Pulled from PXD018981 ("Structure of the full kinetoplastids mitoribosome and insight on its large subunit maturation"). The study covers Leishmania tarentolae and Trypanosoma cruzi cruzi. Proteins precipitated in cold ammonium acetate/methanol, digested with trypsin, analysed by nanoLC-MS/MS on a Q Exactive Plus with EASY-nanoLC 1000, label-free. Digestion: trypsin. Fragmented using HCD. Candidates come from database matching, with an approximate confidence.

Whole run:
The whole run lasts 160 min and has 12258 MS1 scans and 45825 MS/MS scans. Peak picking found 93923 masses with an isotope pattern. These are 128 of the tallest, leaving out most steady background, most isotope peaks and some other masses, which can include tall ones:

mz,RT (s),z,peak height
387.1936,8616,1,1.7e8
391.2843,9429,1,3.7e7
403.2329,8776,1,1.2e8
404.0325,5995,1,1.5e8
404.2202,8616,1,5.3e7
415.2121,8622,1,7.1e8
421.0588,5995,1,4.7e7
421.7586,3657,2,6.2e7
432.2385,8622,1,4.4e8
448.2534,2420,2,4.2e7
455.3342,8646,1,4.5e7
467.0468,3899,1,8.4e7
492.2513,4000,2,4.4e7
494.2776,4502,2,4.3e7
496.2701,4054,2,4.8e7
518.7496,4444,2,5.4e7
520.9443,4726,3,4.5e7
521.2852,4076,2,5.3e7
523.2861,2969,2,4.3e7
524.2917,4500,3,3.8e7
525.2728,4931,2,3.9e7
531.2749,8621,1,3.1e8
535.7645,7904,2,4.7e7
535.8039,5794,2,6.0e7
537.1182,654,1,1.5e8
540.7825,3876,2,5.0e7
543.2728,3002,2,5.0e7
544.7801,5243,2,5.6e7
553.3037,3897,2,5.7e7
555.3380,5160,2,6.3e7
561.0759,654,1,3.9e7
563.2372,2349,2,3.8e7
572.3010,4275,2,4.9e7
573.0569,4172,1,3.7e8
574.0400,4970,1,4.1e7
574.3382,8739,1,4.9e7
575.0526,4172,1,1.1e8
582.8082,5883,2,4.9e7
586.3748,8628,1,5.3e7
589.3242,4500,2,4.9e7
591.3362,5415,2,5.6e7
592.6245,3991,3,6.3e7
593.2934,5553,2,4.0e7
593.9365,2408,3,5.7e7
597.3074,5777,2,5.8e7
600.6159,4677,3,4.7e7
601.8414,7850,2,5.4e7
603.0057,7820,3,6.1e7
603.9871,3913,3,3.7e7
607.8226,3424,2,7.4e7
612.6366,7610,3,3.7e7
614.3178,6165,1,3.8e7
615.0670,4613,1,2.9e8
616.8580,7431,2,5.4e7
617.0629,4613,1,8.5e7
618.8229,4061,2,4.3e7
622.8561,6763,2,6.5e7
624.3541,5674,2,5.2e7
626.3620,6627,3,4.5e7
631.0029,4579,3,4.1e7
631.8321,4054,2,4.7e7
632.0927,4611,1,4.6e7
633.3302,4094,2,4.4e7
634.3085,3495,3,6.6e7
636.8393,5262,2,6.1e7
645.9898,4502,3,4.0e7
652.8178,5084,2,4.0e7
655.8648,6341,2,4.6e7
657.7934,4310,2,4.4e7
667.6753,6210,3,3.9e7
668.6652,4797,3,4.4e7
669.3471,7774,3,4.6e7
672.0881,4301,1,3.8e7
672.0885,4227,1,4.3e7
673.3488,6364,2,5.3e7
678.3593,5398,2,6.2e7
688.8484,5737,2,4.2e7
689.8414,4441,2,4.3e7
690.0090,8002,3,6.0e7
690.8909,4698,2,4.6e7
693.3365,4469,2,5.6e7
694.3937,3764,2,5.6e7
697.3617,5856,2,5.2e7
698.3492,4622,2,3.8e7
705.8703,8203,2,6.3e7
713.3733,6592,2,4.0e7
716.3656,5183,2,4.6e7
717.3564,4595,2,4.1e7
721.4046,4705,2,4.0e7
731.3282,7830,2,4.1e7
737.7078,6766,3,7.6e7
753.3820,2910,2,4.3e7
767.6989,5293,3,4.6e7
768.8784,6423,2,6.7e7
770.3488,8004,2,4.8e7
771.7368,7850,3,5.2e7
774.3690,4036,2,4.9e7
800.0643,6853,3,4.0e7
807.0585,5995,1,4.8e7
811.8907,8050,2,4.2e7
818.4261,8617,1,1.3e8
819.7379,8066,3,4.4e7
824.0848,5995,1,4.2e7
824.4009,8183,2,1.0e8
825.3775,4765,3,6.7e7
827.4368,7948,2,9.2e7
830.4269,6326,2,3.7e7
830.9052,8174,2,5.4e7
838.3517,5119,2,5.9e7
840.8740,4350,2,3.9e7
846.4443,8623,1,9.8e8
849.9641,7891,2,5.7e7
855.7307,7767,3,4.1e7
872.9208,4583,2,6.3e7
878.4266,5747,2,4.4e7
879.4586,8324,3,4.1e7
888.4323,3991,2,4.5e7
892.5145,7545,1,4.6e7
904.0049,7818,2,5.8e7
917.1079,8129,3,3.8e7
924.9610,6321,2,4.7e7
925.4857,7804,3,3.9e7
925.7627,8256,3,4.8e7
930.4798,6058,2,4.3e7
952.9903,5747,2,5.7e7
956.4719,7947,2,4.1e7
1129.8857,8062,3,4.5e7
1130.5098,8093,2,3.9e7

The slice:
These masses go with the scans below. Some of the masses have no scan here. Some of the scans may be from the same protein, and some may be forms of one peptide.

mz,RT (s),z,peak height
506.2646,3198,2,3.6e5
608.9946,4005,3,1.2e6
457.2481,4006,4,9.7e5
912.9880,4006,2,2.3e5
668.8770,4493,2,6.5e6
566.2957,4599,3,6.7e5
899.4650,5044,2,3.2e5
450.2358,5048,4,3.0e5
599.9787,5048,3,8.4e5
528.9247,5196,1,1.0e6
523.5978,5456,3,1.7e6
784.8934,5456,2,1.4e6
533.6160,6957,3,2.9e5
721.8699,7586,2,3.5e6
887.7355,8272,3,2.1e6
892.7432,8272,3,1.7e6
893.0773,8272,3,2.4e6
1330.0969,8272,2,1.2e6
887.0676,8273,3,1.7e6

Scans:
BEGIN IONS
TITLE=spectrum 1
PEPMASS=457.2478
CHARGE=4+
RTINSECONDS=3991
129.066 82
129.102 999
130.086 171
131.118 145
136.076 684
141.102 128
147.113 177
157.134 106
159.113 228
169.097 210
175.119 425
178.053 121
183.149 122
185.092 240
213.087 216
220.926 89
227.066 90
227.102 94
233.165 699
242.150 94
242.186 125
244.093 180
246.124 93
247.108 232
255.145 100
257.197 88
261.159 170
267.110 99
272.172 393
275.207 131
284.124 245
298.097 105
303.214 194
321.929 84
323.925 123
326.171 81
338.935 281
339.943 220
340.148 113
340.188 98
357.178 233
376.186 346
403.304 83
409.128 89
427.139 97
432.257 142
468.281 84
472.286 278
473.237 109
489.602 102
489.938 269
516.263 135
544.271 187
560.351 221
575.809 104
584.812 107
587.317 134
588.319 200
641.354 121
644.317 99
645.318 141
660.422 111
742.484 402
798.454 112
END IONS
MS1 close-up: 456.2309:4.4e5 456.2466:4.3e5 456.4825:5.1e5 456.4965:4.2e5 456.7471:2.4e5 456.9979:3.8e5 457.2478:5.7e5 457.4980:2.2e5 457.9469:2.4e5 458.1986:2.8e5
Peak labels: y1 +K (147.11), y2 +K (275.21), y3 +K (403.30), y6 +PEL (742.48), y9++ +EC[Carbamidomethyl]H (584.81), y10++ +I (641.35), b2 +FL (261.16), b3 +D (376.19), b4 +P (473.24), b5 +A (544.27), y1-H2O (129.10), y1-NH3 (130.09), y2-H2O (257.20), y9-H2O++ (575.81), a2 (233.17), int. DPA (284.12), int. LDP (326.17), int. PEL (340.19), int. EC[Carbamidomethyl]H-H2O (409.13), int. EC[Carbamidomethyl]H (427.14), int. PELK (468.28)
Leading candidate: FLDPAIEC[Carbamidomethyl]HPELKKK isolated at M+1 (prob. 99%)
From: Uncharacterized protein (LtaPh_2800100, A0A640KJM6)

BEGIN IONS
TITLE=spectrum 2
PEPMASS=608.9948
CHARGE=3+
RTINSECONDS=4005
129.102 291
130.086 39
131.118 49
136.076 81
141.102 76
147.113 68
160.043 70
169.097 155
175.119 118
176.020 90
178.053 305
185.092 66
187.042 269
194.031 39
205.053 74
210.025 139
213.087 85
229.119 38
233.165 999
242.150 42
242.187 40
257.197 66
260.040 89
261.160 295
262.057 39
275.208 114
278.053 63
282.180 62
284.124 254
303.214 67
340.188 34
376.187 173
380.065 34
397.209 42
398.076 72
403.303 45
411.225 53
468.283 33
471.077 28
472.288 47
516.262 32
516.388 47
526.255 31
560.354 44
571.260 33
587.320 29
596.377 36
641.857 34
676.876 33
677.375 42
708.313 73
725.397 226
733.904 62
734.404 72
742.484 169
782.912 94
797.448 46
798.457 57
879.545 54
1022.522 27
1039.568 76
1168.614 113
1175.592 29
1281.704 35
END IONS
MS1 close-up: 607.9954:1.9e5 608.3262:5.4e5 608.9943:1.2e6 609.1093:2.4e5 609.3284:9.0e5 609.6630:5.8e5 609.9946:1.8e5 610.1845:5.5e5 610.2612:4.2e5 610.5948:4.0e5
Peak labels: y1 +K (147.11), y2 +K (275.21), y3 +K (403.30), y4 +L (516.39), y6 +PE (742.48), y7 +H (879.55), y8 +C[Carbamidomethyl] (1039.57), y9 +E (1168.61), y10 +I (1281.70), y11++ +A (676.88), y12++ +P (725.40), y13++ +D (782.91), b2 +FL (261.16), b3 +D (376.19), y1-H2O (129.10), y1-NH3 (130.09), y2-H2O (257.20), a2 (233.17), int. PA-CO (141.10), int. PA (169.10), int. DP-CO (185.09), int. DP (213.09), int. LD (229.12), int. LK (242.19), int. PAI (282.18), int. DPA (284.12), int. PEL (340.19), int. LDPA (397.21), int. PAIE (411.23), int. PELK (468.28), int. PELKK (596.38), int. PAIEC[Carbamidomethyl]H (708.31), y11++ iso1 (677.38)
Leading candidate: FLDPAIEC[Carbamidomethyl]HPELKKK (prob. 99%)
From: Uncharacterized protein (LtaPh_2800100, A0A640KJM6)

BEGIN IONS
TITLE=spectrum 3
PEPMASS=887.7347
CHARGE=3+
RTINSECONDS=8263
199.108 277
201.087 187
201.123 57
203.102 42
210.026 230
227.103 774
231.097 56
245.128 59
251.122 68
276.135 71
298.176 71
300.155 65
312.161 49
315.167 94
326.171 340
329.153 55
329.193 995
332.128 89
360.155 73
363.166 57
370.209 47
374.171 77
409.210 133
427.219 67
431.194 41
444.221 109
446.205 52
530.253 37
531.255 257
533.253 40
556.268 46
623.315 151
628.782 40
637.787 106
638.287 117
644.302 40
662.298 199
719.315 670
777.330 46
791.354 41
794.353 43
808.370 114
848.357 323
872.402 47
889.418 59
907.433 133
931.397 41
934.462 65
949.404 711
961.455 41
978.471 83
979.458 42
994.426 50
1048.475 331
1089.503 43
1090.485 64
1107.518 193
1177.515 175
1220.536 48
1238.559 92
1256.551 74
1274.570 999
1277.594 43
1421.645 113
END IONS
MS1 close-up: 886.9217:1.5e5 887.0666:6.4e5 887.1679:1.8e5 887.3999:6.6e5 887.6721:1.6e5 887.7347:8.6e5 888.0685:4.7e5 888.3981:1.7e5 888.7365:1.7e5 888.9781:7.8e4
Peak labels: y3 +GPR (329.19), y4 +D (444.22), y5 +S (531.26), y6 +M (662.30), y7 +G (719.32), y8 +E (848.36), y9 +T (949.40), y10 +V (1048.48), y11 +E (1177.52), y12 +P (1274.57), y12++ (637.79), y13 +F (1421.65), b2 +LS (201.12), b3 +N (315.17), b4 +M (446.21), b7 +SFQ (808.37), b8 +V (907.43), b9 +A (978.47), b10 +E (1107.52), b11 +M (1238.56), y9-H2O (931.40), y12-H2O (1256.55), y12-H2O++ (628.78), b8-H2O (889.42), b10-H2O (1089.50), b10-NH3 (1090.49), b11-H2O (1220.54), int. PE-CO (199.11), int. AE (201.09), int. TE-CO (203.10), int. PE (227.10), int. TE (231.10), int. FP (245.13), int. FQ (276.14), int. VAE (300.16), int. PEV (326.17), int. AEM (332.13), int. SFQ (363.17), int. FPE (374.17), int. PEVT (427.22), int. VAEM (431.19), y12++ iso1 (638.29)
Leading candidate: LSNMSFQVAEMFPEVTEGMSDGPR isolated at M+2 (prob. 99%)
From: Uncharacterized protein (LtaPh_2800100, A0A640KJM6)

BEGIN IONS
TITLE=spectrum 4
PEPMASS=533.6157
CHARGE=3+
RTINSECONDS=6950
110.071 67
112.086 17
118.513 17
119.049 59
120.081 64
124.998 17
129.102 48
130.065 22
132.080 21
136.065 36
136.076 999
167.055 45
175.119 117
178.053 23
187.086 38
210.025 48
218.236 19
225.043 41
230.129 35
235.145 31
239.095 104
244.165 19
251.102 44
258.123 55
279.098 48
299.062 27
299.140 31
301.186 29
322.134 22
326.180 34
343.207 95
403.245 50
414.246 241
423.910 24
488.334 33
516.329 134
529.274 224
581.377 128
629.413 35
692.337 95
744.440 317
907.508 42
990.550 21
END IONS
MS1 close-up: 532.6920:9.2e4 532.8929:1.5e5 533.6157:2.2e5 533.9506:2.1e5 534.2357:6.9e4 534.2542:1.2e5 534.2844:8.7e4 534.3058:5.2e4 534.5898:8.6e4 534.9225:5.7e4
Peak labels: y1 +R (175.12), y3 +PA (343.21), y4 +A (414.25), y5 +D (529.27), y6 +Y (692.34), b3 +RFV (403.25), b4 +I (516.33), b5 +L (629.41), b6 +D (744.44), b7 +Y (907.51), y3-NH3 (326.18), a4 (488.33), int. DY-CO (251.10), int. DY (279.10), imm. R-NH3 (112.09), imm. F (120.08), imm. Y (136.08)
Leading candidate: RFVILDYYDAPAR (prob. 99%)
From: Uncharacterized protein (LtaPh_2800100, A0A640KJM6)

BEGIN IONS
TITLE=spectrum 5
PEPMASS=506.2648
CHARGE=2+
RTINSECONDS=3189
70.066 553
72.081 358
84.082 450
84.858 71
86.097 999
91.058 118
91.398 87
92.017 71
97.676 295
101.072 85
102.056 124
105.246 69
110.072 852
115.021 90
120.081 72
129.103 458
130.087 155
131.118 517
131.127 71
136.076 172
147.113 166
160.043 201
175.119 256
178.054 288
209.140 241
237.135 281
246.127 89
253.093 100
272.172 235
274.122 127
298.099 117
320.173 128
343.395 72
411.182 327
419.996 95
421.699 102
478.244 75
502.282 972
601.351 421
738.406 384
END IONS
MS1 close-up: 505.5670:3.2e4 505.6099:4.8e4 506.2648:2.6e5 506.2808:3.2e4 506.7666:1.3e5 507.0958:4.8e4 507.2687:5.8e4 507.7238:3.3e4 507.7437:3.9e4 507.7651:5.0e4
Peak labels: y1 +R (175.12), y4 +PMV (502.28), y5 +V (601.35), y6 +H (738.41), b2 +LC[Carbamidomethyl] (274.12), b3 +H (411.18), a2 (246.13), int. HV-CO (209.14), int. HV (237.14), int. C[Carbamidomethyl]H (298.10), imm. P (70.07), imm. V (72.08), imm. L/I (86.10), imm. H (110.07)
Leading candidate: LC[Carbamidomethyl]HVPMVR (prob. 98%)
From: Uncharacterized protein (LtaPh_2800100, A0A640KJM6)

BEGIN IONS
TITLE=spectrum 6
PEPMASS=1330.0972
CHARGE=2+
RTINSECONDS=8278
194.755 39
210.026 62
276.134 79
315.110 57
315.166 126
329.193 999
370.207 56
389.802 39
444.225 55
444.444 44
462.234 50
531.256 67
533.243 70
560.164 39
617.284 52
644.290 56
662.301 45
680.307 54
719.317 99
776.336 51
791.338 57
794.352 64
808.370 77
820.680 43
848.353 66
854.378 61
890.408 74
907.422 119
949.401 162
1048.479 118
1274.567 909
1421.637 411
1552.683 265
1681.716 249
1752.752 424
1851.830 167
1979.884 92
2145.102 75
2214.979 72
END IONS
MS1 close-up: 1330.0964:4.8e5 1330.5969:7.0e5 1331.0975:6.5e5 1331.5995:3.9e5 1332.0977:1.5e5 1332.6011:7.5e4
Peak labels: y3 +GPR (329.19), y4 +D (444.23), y5 +S (531.26), y6 +M (662.30), y7 +G (719.32), y8 +E (848.35), y9 +T (949.40), y10 +V (1048.48), y12 +PE (1274.57), y13 +F (1421.64), y14 +M (1552.68), y15 +E (1681.72), y16 +A (1752.75), y17 +V (1851.83), y18 +Q (1979.88), b3 +LSN (315.17), b5 +MS (533.24), b6 +F (680.31), b7 +Q (808.37), b8 +V (907.42), y6-H2O (644.29), b7-NH3 (791.34), b8-NH3 (890.41), int. FQ (276.13), int. SFQV (462.23)
Leading candidate: LSNMSFQVAEMFPEVTEGMSDGPR (prob. 99%)
From: Uncharacterized protein (LtaPh_2800100, A0A640KJM6)

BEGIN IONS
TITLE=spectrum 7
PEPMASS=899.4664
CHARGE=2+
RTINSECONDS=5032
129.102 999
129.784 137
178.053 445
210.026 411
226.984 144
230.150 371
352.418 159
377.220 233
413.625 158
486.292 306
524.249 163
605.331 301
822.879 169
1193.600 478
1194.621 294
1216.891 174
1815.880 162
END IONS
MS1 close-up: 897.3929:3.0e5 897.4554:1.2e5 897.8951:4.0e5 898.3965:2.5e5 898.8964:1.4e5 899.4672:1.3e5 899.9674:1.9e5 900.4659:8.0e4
Peak labels: y4 (486.29), y10 (1193.60), b2 +TK (230.15), b3 +F (377.22), b5 +LD (605.33), y1-H2O (129.10)
Leading candidate: TKFLDPAIEC[Carbamidomethyl]HPELK (prob. 90%)
From: Uncharacterized protein (LtaPh_2800100, A0A640KJM6)

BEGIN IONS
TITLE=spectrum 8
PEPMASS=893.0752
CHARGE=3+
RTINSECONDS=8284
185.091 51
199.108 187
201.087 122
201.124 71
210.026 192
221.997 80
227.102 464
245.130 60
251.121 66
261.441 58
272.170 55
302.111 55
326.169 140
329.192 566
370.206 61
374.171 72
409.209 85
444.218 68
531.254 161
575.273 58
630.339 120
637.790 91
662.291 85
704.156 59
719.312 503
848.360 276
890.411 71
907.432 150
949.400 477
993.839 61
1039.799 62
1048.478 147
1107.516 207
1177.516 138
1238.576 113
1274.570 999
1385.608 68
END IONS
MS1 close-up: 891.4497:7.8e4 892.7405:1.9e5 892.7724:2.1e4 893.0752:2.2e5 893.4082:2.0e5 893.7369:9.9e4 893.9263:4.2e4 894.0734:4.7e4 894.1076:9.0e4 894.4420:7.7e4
Peak labels: y2 +PR (272.17), y3 +G (329.19), y4 +D (444.22), y5 +S (531.25), y6 +M (662.29), y7 +G (719.31), y8 +E (848.36), y9 +T (949.40), y10 +V (1048.48), y11 +E (1177.52), y12 +P (1274.57), y12++ (637.79), b2 +LS (201.12), b8 (907.43), b10 +AE (1107.52), b8-NH3 (890.41), int. PE-CO (199.11), int. AE (201.09), int. PE (227.10), int. FP (245.13), int. PEV (326.17), int. FPE (374.17)
Leading candidate: LSNMSFQVAEM[Oxidation]FPEVTEGMSDGPR isolated at M+2 (prob. 90%)
From: Uncharacterized protein (LtaPh_2800100, A0A640KJM6)

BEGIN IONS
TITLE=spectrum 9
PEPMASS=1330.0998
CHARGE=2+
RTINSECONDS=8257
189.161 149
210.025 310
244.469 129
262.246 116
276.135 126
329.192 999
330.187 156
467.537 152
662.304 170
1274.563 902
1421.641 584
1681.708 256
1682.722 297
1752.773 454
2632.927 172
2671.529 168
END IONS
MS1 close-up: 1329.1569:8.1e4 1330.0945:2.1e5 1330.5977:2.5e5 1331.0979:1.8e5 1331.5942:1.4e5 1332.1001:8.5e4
Same precursor as scan 6 and at about the same time. Shared peaks include scan 6's y3, y6, y12, y13, y15 and y16.
Peak labels: y3 +GPR (329.19), y6 +MSD (662.30), y12 (1274.56), y13 +F (1421.64), y15 +EM (1681.71), y16 +A (1752.77), int. FQ (276.14), y15 iso1 (1682.72)
Leading candidate: LSNMSFQVAEMFPEVTEGMSDGPR (prob. 90%)
From: Uncharacterized protein (LtaPh_2800100, A0A640KJM6)

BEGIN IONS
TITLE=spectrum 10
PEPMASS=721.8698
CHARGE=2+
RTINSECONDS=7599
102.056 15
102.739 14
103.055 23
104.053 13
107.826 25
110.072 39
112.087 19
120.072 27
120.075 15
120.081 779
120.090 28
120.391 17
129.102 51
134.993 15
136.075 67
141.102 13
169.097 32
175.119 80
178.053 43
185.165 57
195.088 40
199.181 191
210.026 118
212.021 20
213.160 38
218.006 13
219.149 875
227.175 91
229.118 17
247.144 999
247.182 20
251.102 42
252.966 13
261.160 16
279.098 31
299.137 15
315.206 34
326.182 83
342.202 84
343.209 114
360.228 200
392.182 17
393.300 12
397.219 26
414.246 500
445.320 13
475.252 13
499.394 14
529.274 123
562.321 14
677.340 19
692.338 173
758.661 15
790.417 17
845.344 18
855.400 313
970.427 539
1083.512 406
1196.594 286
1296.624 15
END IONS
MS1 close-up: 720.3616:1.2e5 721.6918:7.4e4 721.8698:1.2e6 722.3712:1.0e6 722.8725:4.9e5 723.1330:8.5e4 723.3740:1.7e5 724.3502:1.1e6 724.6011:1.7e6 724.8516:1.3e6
Against scan 4, this peptide measures about 156.10 Da lighter. Recurring here: that scan's y1, y3, y4, y5 and y6. Shifted by that mass: scan 4's b3 to 247.14 (b2 here), b4 to 360.23 (b3 here).
Peak labels: y1 +R (175.12), y3 +PA (343.21), y4 +A (414.25), y5 +D (529.27), y6 +Y (692.34), y7 +Y (855.40), y8 +D (970.43), y9 +L (1083.51), y10 +I (1196.59), b2 +FV (247.14), b3 +I (360.23), y3-NH3 (326.18), y4-NH3 (397.22), a2 (219.15), int. AP-CO (141.10), int. AP (169.10), int. VI-CO (185.17), int. IL-CO (199.18), int. VI (213.16), int. IL (227.18), int. LD (229.12), int. DY-CO (251.10), int. DY (279.10), int. ILD (342.20), int. LDY (392.18), imm. R-NH3 (112.09), imm. F (120.08), imm. Y (136.08)
Leading candidate: FVILDYYDAPAR (prob. 99%)
From: Uncharacterized protein (LtaPh_2800100, A0A640KJM6)

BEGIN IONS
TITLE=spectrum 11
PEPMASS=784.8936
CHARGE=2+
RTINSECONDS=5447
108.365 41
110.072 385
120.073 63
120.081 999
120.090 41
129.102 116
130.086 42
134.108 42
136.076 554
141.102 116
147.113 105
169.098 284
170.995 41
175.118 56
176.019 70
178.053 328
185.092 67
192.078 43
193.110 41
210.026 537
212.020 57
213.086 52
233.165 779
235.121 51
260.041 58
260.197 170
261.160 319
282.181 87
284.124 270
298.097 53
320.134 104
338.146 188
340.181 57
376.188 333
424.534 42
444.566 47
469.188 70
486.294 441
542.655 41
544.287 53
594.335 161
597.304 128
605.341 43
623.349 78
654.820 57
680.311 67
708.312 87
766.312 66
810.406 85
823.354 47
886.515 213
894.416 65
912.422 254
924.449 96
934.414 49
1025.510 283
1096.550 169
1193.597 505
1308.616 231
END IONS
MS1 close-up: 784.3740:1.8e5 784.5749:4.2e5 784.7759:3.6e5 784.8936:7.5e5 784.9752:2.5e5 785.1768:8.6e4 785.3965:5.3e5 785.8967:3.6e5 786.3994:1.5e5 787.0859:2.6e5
Relative to scan 7, the neutral mass is about 229.15 Da lighter. Shared peaks include that scan's y4 and y10. Moved by the same mass: that scan's b5 to 376.19 (b3 here).
Peak labels: y1 +K (147.11), y2 +L (260.20), y4 +PE (486.29), y5 +H (623.35), y7 +EC[Carbamidomethyl] (912.42), y8 +I (1025.51), y9 +A (1096.55), y10 +P (1193.60), y10++ (597.30), y11 +D (1308.62), y11++ (654.82), b2 +FL (261.16), b3 +D (376.19), y1-H2O (129.10), y1-NH3 (130.09), y5-H2O (605.34), y7-H2O (894.42), a2 (233.17), int. PA-CO (141.10), int. PA (169.10), int. DP-CO (185.09), int. DP (213.09), int. HP (235.12), int. PAI (282.18), int. DPA (284.12), int. C[Carbamidomethyl]H (298.10), int. PAIEC[Carbamidomethyl]H (708.31), imm. H (110.07), imm. F (120.08)
Leading candidate: FLDPAIEC[Carbamidomethyl]HPELK (prob. 99%)
From: Uncharacterized protein (LtaPh_2800100, A0A640KJM6)

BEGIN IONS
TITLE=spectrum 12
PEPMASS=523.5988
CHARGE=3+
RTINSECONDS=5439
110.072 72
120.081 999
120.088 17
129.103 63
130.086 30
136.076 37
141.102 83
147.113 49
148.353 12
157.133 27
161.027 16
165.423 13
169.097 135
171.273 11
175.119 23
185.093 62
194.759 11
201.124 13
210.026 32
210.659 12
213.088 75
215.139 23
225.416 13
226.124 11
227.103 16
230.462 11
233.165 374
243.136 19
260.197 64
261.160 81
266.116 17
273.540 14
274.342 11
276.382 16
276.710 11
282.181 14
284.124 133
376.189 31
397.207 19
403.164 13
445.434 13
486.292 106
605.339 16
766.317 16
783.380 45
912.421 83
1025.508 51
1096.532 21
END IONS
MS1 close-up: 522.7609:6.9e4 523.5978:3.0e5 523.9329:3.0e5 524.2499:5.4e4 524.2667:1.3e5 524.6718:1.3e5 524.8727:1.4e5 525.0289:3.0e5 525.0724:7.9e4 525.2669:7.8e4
Same neutral mass as scan 11, in a different charge state and at about the same time. Shared peaks include scan 11's b2, b3, y1, y2, y4, y7 and y8.
Peak labels: y1 +K (147.11), y2 +L (260.20), y4 +PE (486.29), y6 +C[Carbamidomethyl]H (783.38), y7 +E (912.42), y8 +I (1025.51), b2 +FL (261.16), b3 +D (376.19), y1-H2O (129.10), y1-NH3 (130.09), y5-H2O (605.34), a2 (233.17), int. PA-CO (141.10), int. PA (169.10), int. DP-CO (185.09), int. DP (213.09), int. IE-CO (215.14), int. PE (227.10), int. IE (243.14), int. PAI (282.18), int. DPA (284.12), int. LDPA (397.21), int. IEC[Carbamidomethyl] (403.16), imm. H (110.07), imm. F (120.08)
Leading candidate: FLDPAIEC[Carbamidomethyl]HPELK (prob. 99%)
From: Uncharacterized protein (LtaPh_2800100, A0A640KJM6)

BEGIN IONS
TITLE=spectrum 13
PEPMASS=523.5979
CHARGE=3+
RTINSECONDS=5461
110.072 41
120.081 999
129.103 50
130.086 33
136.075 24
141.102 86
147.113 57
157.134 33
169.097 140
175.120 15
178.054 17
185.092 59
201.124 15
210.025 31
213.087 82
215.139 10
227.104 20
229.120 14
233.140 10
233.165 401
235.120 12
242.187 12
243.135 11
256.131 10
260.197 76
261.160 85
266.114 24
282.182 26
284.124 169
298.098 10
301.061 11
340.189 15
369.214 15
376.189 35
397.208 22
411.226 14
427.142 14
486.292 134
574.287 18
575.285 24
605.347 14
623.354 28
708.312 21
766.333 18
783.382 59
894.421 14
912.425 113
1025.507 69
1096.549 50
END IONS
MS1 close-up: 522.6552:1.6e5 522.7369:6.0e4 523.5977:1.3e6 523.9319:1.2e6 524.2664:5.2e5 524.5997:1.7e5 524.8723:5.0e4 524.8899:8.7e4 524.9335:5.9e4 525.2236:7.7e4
The same neutral mass as scan 11, in a different charge state and at about the same time. Recurring here: scan 11's b3, y1, y2, y4, y5, y7, y8 and y9.
Peak labels: y1 +K (147.11), y2 +L (260.20), y4 +PE (486.29), y5 +H (623.35), y6 +C[Carbamidomethyl] (783.38), y7 +E (912.43), y8 +I (1025.51), y9 +A (1096.55), b2 +FL (261.16), b3 +D (376.19), y1-H2O (129.10), y1-NH3 (130.09), y2-H2O (242.19), y5-H2O (605.35), y7-H2O (894.42), a2 (233.17), int. PA-CO (141.10), int. PA (169.10), int. DP-CO (185.09), int. LD-CO (201.12), int. DP (213.09), int. IE-CO (215.14), int. PE (227.10), int. LD (229.12), int. HP (235.12), int. IE (243.14), int. PAI (282.18), int. DPA (284.12), int. C[Carbamidomethyl]H (298.10), int. PEL (340.19), int. LDPA (397.21), int. PAIE (411.23), int. EC[Carbamidomethyl]H (427.14), int. PAIEC[Carbamidomethyl]H (708.31), imm. H (110.07), imm. F (120.08)
Leading candidate: FLDPAIEC[Carbamidomethyl]HPELK (prob. 99%)
From: Uncharacterized protein (LtaPh_2800100, A0A640KJM6)

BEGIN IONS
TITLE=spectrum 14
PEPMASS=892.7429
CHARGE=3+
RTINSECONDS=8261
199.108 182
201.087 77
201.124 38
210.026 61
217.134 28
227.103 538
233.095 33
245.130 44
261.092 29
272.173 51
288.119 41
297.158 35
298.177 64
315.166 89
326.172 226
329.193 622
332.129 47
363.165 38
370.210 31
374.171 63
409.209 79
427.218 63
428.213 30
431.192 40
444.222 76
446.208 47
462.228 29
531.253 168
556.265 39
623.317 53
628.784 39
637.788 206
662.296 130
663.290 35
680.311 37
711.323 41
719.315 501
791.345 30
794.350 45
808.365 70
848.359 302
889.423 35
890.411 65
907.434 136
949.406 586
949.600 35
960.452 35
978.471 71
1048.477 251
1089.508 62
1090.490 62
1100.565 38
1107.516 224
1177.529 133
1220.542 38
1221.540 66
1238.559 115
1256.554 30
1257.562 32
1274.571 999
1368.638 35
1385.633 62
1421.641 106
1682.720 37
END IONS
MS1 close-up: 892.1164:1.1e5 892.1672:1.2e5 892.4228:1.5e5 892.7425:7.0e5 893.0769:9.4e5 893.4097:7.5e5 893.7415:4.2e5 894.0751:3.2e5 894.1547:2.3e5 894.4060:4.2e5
Peak labels: y2 +PR (272.17), y3 +G (329.19), y4 +D (444.22), y5 +S (531.25), y6 +M (662.30), y7 +G (719.32), y8 +E (848.36), y9 +T (949.41), y10 +V (1048.48), y11 +E (1177.53), y12 +P (1274.57), y12++ (637.79), y13 +F (1421.64), y13++ (711.32), b2 +LS (201.12), b3 +N (315.17), b4 +M (446.21), b6 +SF (680.31), b7 +Q (808.37), b8 +V (907.43), b9 +A (978.47), b10 +E (1107.52), y12-H2O (1256.55), y12-H2O++ (628.78), b3-H2O (297.16), b7-NH3 (791.35), b8-H2O (889.42), b8-NH3 (890.41), b10-H2O (1089.51), b10-NH3 (1090.49), int. PE-CO (199.11), int. AE (201.09), int. FP-CO (217.13), int. PE (227.10), int. FP (245.13), int. TEG (288.12), int. PEV (326.17), int. SFQ (363.17), int. FPE (374.17), int. PEVT (427.22), int. QVAE (428.21), int. PEVTE (556.27), y12-H2O iso1 (1257.56)
Leading candidate: LSNMSFQVAEM[Oxidation]FPEVTEGMSDGPR isolated at M+1 (prob. 90%)
From: Uncharacterized protein (LtaPh_2800100, A0A640KJM6)

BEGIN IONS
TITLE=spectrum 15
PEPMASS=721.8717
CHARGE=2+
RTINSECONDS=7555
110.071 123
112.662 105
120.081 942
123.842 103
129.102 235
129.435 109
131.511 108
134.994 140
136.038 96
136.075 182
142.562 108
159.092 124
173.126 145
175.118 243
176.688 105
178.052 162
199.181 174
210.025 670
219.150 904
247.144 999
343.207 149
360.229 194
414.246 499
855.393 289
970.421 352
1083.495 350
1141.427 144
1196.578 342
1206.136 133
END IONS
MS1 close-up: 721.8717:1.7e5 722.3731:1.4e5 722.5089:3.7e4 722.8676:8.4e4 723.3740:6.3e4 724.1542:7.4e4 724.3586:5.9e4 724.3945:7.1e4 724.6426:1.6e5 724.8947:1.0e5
The same precursor as scan 10. Shared peaks include scan 10's b3, y1, y3, y4, y7, y8, y9 and y10.
Peak labels: y1 +R (175.12), y3 +PA (343.21), y4 +A (414.25), y7 +YYD (855.39), y8 +D (970.42), y9 +L (1083.50), y10 +I (1196.58), b2 +FV (247.14), b3 +I (360.23), a2 (219.15), imm. F (120.08), imm. Y (136.08)
Leading candidate: FVILDYYDAPAR (prob. 99%)
From: Uncharacterized protein (LtaPh_2800100, A0A640KJM6)

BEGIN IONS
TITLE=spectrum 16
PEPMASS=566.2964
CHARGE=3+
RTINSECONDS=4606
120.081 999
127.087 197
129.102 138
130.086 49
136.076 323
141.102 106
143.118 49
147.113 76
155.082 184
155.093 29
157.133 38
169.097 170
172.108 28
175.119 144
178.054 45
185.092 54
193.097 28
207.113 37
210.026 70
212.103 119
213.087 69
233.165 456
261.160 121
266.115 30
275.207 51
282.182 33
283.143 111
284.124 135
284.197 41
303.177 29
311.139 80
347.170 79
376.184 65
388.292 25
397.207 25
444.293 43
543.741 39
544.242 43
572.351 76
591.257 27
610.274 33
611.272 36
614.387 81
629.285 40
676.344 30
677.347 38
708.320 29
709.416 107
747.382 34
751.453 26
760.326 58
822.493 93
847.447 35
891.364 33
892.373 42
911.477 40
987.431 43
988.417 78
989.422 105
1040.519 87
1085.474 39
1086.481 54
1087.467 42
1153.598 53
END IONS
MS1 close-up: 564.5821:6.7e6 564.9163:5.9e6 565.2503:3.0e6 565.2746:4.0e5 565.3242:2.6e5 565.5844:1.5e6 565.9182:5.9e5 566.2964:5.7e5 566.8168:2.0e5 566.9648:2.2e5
Relative to scan 12, the neutral mass is about 128.09 Da heavier. Shared peaks include that scan's b2, b3 and y1. Moved by the same mass: scan 12's y2 to 388.29 (y3 here), y4 to 614.39 (y5 here), y6 to 911.48 (y7 here), y7 to 1040.52 (y8 here), y8 to 1153.60 (y9 here).
Peak labels: y1 +K (147.11), y2 +K (275.21), y3 +L (388.29), y5 +PE (614.39), y6 +H (751.45), y7 +C[Carbamidomethyl] (911.48), y8 +E (1040.52), y9 +I (1153.60), b2 +FL (261.16), b3 +D (376.18), y1-H2O (129.10), y1-NH3 (130.09), a2 (233.17), int. PAI (282.18), int. DPA (284.12), int. LDPA (397.21), imm. F (120.08)
Leading candidate: FLDPAIEC[Carbamidomethyl]HPELKK (prob. 99%)
From: Uncharacterized protein (LtaPh_2800100, A0A640KJM6)

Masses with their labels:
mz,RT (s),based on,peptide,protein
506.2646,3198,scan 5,LC[Carbamidomethyl]HVPMVR,Uncharacterized protein (A0A640KJM6)
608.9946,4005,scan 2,FLDPAIEC[Carbamidomethyl]HPELKKK,Uncharacterized protein (A0A640KJM6)
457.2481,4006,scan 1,FLDPAIEC[Carbamidomethyl]HPELKKK isolated at M+1,Uncharacterized protein (A0A640KJM6)
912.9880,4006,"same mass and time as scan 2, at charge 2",FLDPAIEC[Carbamidomethyl]HPELKKK,Uncharacterized protein (A0A640KJM6)
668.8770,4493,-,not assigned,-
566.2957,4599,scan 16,FLDPAIEC[Carbamidomethyl]HPELKK,Uncharacterized protein (A0A640KJM6)
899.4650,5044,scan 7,TKFLDPAIEC[Carbamidomethyl]HPELK,Uncharacterized protein (A0A640KJM6)
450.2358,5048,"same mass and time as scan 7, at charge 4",TKFLDPAIEC[Carbamidomethyl]HPELK,Uncharacterized protein (A0A640KJM6)
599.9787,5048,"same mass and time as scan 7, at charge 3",TKFLDPAIEC[Carbamidomethyl]HPELK,Uncharacterized protein (A0A640KJM6)
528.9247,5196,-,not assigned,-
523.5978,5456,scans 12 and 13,FLDPAIEC[Carbamidomethyl]HPELK,Uncharacterized protein (A0A640KJM6)
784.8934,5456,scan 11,FLDPAIEC[Carbamidomethyl]HPELK,Uncharacterized protein (A0A640KJM6)
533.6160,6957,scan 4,RFVILDYYDAPAR,Uncharacterized protein (A0A640KJM6)
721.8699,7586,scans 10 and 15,FVILDYYDAPAR,Uncharacterized protein (A0A640KJM6)
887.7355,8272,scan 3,LSNMSFQVAEMFPEVTEGMSDGPR isolated at M+2,Uncharacterized protein (A0A640KJM6)
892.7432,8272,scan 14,LSNMSFQVAEM[Oxidation]FPEVTEGMSDGPR isolated at M+1,Uncharacterized protein (A0A640KJM6)
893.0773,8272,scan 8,LSNMSFQVAEM[Oxidation]FPEVTEGMSDGPR isolated at M+2,Uncharacterized protein (A0A640KJM6)
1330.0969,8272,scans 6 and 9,LSNMSFQVAEMFPEVTEGMSDGPR,Uncharacterized protein (A0A640KJM6)
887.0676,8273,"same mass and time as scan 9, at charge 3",LSNMSFQVAEMFPEVTEGMSDGPR,Uncharacterized protein (A0A640KJM6)

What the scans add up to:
- Scans 1, 2, 3, 4, 5, 6, 7, 8, 9, 10, 11, 12, 13, 14, 15 and 16: 8 peptides of Uncharacterized protein (LtaPh_2800100, A0A640KJM6). These scans cover residues 242-249, 271-294, 377-389 and 396-412 of its 550 residues.